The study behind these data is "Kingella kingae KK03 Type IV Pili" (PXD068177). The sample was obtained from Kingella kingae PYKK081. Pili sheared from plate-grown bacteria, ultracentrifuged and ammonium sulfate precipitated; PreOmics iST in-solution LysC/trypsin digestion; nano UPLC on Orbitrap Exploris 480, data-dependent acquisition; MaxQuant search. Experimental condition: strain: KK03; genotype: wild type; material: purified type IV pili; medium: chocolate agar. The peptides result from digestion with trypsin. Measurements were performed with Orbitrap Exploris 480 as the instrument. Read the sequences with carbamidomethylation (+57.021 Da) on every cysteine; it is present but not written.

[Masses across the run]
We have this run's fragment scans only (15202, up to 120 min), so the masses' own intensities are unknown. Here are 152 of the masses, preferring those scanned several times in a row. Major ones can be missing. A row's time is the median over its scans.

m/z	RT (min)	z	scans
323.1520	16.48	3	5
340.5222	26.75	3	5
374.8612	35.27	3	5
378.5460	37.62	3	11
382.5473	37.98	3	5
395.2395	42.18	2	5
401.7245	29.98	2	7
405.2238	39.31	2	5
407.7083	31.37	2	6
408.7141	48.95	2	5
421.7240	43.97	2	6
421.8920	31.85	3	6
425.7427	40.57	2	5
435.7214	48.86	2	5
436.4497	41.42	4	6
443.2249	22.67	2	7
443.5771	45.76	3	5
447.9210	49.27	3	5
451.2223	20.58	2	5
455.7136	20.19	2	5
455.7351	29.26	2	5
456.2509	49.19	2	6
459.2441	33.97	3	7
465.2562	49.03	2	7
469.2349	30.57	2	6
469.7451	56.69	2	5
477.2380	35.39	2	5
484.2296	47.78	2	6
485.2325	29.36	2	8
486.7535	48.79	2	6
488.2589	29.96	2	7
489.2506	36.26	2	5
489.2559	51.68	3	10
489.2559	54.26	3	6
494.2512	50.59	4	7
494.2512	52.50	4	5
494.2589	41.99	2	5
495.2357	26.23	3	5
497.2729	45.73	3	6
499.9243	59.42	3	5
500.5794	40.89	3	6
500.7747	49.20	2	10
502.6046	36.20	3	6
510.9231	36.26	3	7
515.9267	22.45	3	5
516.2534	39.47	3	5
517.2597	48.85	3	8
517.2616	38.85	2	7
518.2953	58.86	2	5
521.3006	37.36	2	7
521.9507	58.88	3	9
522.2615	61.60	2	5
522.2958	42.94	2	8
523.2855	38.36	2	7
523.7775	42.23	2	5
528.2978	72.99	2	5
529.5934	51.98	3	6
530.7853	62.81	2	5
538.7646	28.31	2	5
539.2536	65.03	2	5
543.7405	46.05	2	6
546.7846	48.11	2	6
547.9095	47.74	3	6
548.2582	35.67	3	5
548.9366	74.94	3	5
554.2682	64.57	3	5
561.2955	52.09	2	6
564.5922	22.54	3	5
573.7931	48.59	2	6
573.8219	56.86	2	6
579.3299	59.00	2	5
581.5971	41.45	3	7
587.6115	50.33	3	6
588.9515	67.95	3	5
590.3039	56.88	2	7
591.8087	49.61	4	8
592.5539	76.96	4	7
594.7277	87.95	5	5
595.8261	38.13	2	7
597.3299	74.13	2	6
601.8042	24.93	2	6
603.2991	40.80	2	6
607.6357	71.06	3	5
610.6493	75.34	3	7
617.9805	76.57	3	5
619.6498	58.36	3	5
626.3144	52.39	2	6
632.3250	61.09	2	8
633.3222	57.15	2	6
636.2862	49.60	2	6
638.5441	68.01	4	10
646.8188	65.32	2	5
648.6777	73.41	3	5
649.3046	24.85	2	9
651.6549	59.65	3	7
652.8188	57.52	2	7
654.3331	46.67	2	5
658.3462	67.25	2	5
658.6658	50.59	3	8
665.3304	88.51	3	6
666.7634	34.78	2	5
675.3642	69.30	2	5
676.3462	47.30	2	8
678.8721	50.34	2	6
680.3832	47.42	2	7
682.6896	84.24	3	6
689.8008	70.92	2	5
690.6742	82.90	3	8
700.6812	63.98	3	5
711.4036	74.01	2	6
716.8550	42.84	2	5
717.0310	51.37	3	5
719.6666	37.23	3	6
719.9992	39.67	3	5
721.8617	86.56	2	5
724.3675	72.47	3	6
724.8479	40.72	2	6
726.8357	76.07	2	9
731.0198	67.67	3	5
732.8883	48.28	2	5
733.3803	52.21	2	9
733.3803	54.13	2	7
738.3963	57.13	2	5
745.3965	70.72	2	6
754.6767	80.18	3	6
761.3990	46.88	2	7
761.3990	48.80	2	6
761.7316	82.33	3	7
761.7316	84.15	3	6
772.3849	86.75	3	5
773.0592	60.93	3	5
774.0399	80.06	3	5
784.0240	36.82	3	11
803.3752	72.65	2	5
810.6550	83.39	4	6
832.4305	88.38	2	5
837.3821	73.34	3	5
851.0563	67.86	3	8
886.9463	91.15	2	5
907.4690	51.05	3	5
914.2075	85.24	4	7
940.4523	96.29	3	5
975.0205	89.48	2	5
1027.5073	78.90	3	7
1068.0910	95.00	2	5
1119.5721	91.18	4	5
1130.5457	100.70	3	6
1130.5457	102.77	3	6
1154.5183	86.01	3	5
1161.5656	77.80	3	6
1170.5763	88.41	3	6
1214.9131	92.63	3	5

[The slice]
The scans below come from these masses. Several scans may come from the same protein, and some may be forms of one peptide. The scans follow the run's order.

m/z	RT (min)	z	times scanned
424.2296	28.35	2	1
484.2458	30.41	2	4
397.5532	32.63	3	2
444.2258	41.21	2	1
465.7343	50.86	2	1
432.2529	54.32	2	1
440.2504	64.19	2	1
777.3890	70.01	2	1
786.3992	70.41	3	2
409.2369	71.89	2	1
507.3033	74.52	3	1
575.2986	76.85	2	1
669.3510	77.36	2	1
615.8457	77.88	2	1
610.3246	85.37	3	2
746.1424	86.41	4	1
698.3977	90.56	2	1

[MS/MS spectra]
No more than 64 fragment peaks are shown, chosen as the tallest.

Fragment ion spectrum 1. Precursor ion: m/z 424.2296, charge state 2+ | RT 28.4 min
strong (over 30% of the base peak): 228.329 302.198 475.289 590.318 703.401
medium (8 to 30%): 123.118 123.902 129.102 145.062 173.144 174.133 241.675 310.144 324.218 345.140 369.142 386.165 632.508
Sequence: GSLDTAGVK (0.90)
Interpreted peaks: [(129.102, "y1-H2O"), (145.062, "b2"), (345.140, "internal DTAG"), (475.289, "y5"), (590.318, "y6"), (703.401, "y7")]

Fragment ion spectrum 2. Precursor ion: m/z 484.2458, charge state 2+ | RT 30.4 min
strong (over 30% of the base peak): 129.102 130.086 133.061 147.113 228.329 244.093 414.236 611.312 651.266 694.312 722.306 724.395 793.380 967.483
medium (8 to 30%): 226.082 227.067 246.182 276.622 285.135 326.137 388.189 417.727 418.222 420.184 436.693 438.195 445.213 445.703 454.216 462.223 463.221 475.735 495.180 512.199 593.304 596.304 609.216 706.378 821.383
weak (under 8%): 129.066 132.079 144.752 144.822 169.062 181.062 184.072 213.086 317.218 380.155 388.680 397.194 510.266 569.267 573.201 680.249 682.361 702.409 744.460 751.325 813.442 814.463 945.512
Sequence: no confident match

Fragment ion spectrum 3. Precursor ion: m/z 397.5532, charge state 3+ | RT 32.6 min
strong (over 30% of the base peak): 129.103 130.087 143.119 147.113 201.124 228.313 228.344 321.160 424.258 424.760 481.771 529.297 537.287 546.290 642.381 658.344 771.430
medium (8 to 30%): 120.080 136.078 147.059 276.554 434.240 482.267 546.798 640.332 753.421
Sequence: VTLSCIGLEAK (0.70); else something else (0.30)
Interpreted peaks: [(129.103, "y1-H2O"), (130.087, "y1-NH3"), (147.113, "y1"), (201.124, "b2"), (537.287, "y10-H2O++"), (546.290, "y10++")]

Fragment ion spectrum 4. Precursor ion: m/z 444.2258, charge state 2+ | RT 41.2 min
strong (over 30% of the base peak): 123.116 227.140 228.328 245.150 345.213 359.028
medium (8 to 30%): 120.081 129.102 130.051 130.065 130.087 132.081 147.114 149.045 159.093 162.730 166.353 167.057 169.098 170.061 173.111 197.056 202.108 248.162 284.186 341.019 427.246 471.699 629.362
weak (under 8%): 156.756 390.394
Sequence: no peptide assigned

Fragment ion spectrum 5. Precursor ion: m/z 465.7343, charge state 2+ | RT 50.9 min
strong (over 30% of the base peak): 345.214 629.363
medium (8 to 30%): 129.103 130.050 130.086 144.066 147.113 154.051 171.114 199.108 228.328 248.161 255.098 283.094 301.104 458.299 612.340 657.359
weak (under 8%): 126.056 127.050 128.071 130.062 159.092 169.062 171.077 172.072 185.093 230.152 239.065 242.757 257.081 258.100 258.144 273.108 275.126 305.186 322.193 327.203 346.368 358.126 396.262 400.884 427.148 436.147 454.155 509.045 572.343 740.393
Sequence: no confident match

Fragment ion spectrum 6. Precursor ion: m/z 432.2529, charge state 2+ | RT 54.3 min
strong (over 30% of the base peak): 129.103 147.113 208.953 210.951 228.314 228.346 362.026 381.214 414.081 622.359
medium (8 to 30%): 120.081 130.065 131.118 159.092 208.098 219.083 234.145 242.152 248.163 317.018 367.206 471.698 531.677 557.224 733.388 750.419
Sequence: IQLQFSK (0.99)
Interpreted peaks: [(120.081, "Imm-F"), (129.103, "y1-H2O"), (147.113, "y1"), (234.145, "y2"), (242.152, "b2"), (381.214, "y3"), (622.359, "y5"), (733.388, "y6-NH3"), (750.419, "y6")]

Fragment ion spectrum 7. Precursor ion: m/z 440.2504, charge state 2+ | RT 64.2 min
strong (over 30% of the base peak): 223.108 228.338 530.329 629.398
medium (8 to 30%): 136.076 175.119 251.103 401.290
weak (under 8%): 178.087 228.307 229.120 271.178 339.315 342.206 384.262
Sequence: no peptide assigned

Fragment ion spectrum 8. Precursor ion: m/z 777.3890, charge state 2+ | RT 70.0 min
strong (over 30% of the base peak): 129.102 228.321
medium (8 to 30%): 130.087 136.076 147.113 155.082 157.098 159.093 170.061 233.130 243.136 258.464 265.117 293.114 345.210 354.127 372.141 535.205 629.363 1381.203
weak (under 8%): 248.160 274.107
Sequence: no reliable match

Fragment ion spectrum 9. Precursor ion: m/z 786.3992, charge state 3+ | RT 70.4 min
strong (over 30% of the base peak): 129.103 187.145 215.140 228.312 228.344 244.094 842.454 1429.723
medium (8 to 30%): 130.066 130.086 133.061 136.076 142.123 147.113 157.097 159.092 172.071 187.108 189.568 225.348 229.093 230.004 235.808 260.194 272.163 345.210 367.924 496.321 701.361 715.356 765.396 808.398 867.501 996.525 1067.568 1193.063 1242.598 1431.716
Sequence: ITGLENNSVTSSSAEEEIHVLK (0.90)
Interpreted peaks: [(129.103, "y1-H2O"), (130.086, "y1-NH3"), (147.113, "y1"), (187.145, "a2"), (215.140, "b2"), (260.194, "y2"), (272.163, "b3"), (496.321, "y4"), (715.356, "y13++"), (808.398, "y15++"), (867.501, "y7"), (996.525, "y8"), (1067.568, "y9"), (1429.723, "y13")]

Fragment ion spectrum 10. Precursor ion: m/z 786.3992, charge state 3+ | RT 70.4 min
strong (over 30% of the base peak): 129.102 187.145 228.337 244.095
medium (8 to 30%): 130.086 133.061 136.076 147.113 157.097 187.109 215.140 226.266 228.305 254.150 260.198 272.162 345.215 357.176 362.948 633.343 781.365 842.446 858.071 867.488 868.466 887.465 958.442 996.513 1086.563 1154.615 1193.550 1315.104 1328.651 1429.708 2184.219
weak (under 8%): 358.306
Same precursor as scan 9 and at about the same time. Recurring here: that scan's b2, b3, y1, y2, y7 and y13.
Sequence: ITGLENNSVTSSSAEEEIHVLK (0.90)
Interpreted peaks: [(129.102, "y1-H2O"), (130.086, "y1-NH3"), (147.113, "y1"), (187.145, "a2"), (215.140, "b2"), (254.150, "b3-H2O"), (260.198, "y2"), (272.162, "b3"), (357.176, "internal LEN"), (867.488, "y7"), (1154.615, "y10"), (1328.651, "y12"), (1429.708, "y13")]

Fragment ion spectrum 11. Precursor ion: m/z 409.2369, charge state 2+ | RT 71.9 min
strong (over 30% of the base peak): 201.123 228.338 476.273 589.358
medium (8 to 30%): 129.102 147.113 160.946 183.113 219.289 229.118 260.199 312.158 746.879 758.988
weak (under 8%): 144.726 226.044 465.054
Sequence: DLISELK (0.98)
Interpreted peaks: [(129.102, "y1-H2O"), (147.113, "y1"), (201.123, "a2"), (229.118, "b2"), (260.199, "y2"), (476.273, "y4"), (589.358, "y5")]

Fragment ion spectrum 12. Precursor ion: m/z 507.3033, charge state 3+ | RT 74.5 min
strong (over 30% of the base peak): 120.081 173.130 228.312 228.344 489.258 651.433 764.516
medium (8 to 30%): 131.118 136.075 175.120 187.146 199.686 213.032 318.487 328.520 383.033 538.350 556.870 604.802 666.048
Sequence: IQAAESGVIILLHR (0.90)
Interpreted peaks: [(175.120, "y1"), (538.350, "y4"), (651.433, "y5"), (764.516, "y6")]

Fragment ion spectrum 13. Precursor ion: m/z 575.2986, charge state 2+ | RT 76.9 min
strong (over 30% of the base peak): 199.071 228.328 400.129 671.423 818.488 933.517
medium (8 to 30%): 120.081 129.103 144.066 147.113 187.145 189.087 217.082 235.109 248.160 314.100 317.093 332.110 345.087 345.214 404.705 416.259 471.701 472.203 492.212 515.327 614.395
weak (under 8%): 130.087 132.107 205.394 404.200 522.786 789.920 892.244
Sequence: DTDFGVVQLR (0.99)
Interpreted peaks: [(120.081, "Imm-F"), (189.087, "a2"), (199.071, "b2-H2O"), (217.082, "b2"), (314.100, "b3-H2O"), (332.110, "b3"), (416.259, "y3"), (515.327, "y4"), (614.395, "y5"), (671.423, "y6"), (818.488, "y7"), (933.517, "y8")]

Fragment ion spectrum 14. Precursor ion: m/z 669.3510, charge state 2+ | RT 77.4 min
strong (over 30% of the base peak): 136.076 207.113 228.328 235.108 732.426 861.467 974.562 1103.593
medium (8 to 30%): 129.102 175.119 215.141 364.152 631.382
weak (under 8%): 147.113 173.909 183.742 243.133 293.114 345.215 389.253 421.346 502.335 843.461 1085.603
Sequence: AYELETELTLR (0.99)
Interpreted peaks: [(136.076, "Imm-Y"), (175.119, "y1"), (207.113, "a2"), (215.141, "internal LT"), (235.108, "b2"), (243.133, "internal EL"), (293.114, "internal YE"), (364.152, "b3"), (389.253, "y3"), (502.335, "y4"), (631.382, "y5"), (732.426, "y6"), (843.461, "y7-H2O"), (861.467, "y7"), (974.562, "y8"), (1103.593, "y9")]

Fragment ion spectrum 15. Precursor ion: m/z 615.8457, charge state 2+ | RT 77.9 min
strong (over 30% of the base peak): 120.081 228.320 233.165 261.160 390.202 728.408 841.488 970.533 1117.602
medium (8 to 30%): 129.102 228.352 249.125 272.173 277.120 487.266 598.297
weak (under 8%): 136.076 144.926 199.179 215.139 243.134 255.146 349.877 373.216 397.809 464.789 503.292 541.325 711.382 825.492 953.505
Sequence: IFELLQNTPR (0.99)
Interpreted peaks: [(120.081, "Imm-F"), (215.139, "internal EL-CO"), (233.165, "a2"), (243.134, "internal EL"), (249.125, "internal FE-CO"), (255.146, "y2-NH3"), (261.160, "b2"), (272.173, "y2"), (277.120, "internal FE"), (373.216, "y3"), (390.202, "b3"), (487.266, "y4"), (503.292, "b4"), (598.297, "y5-NH3"), (711.382, "y6-NH3"), (728.408, "y6"), (841.488, "y7"), (953.505, "y8-NH3"), (970.533, "y8"), (1117.602, "y9")]

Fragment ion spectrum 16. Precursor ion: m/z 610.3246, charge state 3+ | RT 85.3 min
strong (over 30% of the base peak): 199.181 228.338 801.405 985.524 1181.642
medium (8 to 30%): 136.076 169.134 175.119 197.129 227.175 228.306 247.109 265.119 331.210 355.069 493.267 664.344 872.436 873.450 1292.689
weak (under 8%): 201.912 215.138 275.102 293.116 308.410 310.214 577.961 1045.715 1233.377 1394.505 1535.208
Sequence: LLEYEPVLAHAFDGVR (0.99)
Interpreted peaks: [(136.076, "Imm-Y"), (169.134, "internal PV-CO"), (175.119, "y1"), (197.129, "internal PV"), (199.181, "a2"), (227.175, "b2"), (265.119, "internal EY-CO"), (275.102, "internal EY-H2O"), (293.116, "internal EY"), (310.214, "internal PVL"), (331.210, "y3"), (493.267, "y9++"), (664.344, "y6"), (801.405, "y7"), (872.436, "y8"), (985.524, "y9"), (1181.642, "y11"), (1292.689, "y12-H2O")]

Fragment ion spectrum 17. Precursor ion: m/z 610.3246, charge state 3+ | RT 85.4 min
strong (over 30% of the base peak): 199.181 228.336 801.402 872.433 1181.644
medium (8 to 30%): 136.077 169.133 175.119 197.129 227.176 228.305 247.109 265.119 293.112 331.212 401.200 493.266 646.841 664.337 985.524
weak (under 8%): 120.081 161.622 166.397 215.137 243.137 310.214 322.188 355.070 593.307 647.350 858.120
The same precursor as scan 16 and at about the same time. Recurring here: that scan's y1, y3, y6, y7, y8, y9, y9++ and y11.
Sequence: LLEYEPVLAHAFDGVR (0.99)
Interpreted peaks: [(120.081, "Imm-F"), (136.077, "Imm-Y"), (169.133, "internal PV-CO"), (175.119, "y1"), (197.129, "internal PV"), (199.181, "a2"), (215.137, "internal LE-CO"), (227.176, "b2"), (243.137, "internal LE"), (265.119, "internal EY-CO"), (293.112, "internal EY"), (310.214, "internal PVL"), (322.188, "internal LAH"), (331.212, "y3"), (401.200, "y7++"), (493.266, "y9++"), (593.307, "y5"), (646.841, "y12-H2O++"), (664.337, "y6"), (801.402, "y7"), (872.433, "y8"), (985.524, "y9"), (1181.644, "y11")]

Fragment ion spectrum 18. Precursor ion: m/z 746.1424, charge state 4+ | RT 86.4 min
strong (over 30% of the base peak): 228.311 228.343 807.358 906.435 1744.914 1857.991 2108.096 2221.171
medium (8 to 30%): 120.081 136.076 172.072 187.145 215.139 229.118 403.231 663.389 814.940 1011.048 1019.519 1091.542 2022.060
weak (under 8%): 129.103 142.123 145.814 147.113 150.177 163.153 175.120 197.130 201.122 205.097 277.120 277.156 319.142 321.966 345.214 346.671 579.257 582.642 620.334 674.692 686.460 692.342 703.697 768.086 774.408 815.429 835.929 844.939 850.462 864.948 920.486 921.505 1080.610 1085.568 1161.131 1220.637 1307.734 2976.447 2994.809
Sequence: LTNGFEVISYIGGEGHNLQEHSVVLIR (0.90)
Interpreted peaks: [(120.081, "Imm-F"), (136.076, "Imm-Y"), (172.072, "internal NG"), (175.120, "y1"), (187.145, "a2"), (197.130, "b2-H2O"), (201.122, "internal IS"), (205.097, "internal GF"), (215.139, "b2"), (229.118, "internal EV"), (277.120, "internal FE"), (277.156, "internal YI"), (319.142, "internal NGF"), (686.460, "y6"), (835.929, "y15-NH3++"), (920.486, "y17-H2O++"), (1011.048, "y18++"), (1080.610, "y9"), (1220.637, "b11-NH3"), (1307.734, "y11"), (1744.914, "y16"), (1857.991, "y17"), (2108.096, "y19"), (2221.171, "y20")]

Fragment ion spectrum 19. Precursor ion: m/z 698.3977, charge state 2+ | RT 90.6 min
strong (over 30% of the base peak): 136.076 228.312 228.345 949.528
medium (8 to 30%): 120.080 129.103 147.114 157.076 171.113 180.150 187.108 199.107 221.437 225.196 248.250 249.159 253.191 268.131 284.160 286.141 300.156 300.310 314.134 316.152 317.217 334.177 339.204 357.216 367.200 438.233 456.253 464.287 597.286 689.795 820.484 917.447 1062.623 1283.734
Sequence: IGYLEATLAFGLK (0.99)
Interpreted peaks: [(120.080, "Imm-F"), (129.103, "y1-H2O"), (136.076, "Imm-Y"), (147.114, "y1"), (171.113, "b2"), (317.217, "y3"), (334.177, "b3"), (357.216, "internal ATLA"), (464.287, "y4"), (820.484, "y8"), (949.528, "y9"), (1062.623, "y10")]

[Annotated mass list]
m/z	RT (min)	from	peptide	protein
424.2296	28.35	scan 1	GSLDTAGVK	rpsL
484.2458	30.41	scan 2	unlabelled	-
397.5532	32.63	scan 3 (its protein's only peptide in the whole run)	VTLSCIGLEAK (uncertain)	Capsule polysaccharide biosynthesis protein (A0AAX2J2Y2), if the peptide is right (rests on one peptide)
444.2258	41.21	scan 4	unlabelled	-
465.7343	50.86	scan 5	unlabelled	-
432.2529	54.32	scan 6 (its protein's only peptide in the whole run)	IQLQFSK	pilF (rests on one peptide)
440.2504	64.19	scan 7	unlabelled	-
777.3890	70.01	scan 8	unlabelled	-
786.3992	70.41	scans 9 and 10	ITGLENNSVTSSSAEEEIHVLK	Uncharacterized protein conserved in bacteria (A0AAX2J0R4)
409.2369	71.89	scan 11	DLISELK	Uncharacterized protein conserved in bacteria (A0AAX2J0R4)
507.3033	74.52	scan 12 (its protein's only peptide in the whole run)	IQAAESGVIILLHR	ribBA (rests on one peptide)
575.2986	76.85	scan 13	DTDFGVVQLR	Virion core protein (Lumpy skin disease virus) (A0AAX2J7S4)
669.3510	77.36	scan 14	AYELETELTLR	gtaB
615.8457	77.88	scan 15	IFELLQNTPR	gtaB
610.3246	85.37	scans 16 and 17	LLEYEPVLAHAFDGVR	gtaB
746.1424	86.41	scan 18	LTNGFEVISYIGGEGHNLQEHSVVLIR	rpsL
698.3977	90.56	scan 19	IGYLEATLAFGLK	gtaB

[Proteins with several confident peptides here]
- Scans 1 and 18: 2 peptides of Small ribosomal subunit protein uS12 (rpsL, A0AAX2J2S5). These scans cover residues 57-83 and 100-108 of its 124 residues.
- Scans 9, 10 and 11: 2 peptides of Uncharacterized protein conserved in bacteria (NCTC10529_00153, A0AAX2J0R4). These scans cover residues 7-13 and 33-54 of its 75 residues.
- Scans 14, 15, 16, 17 and 19: 4 peptides of UTP--glucose-1-phosphate uridylyltransferase (gtaB, A0AAX2J0N8). These scans cover residues 73-83, 215-224, 239-254 and 261-273 of its 293 residues.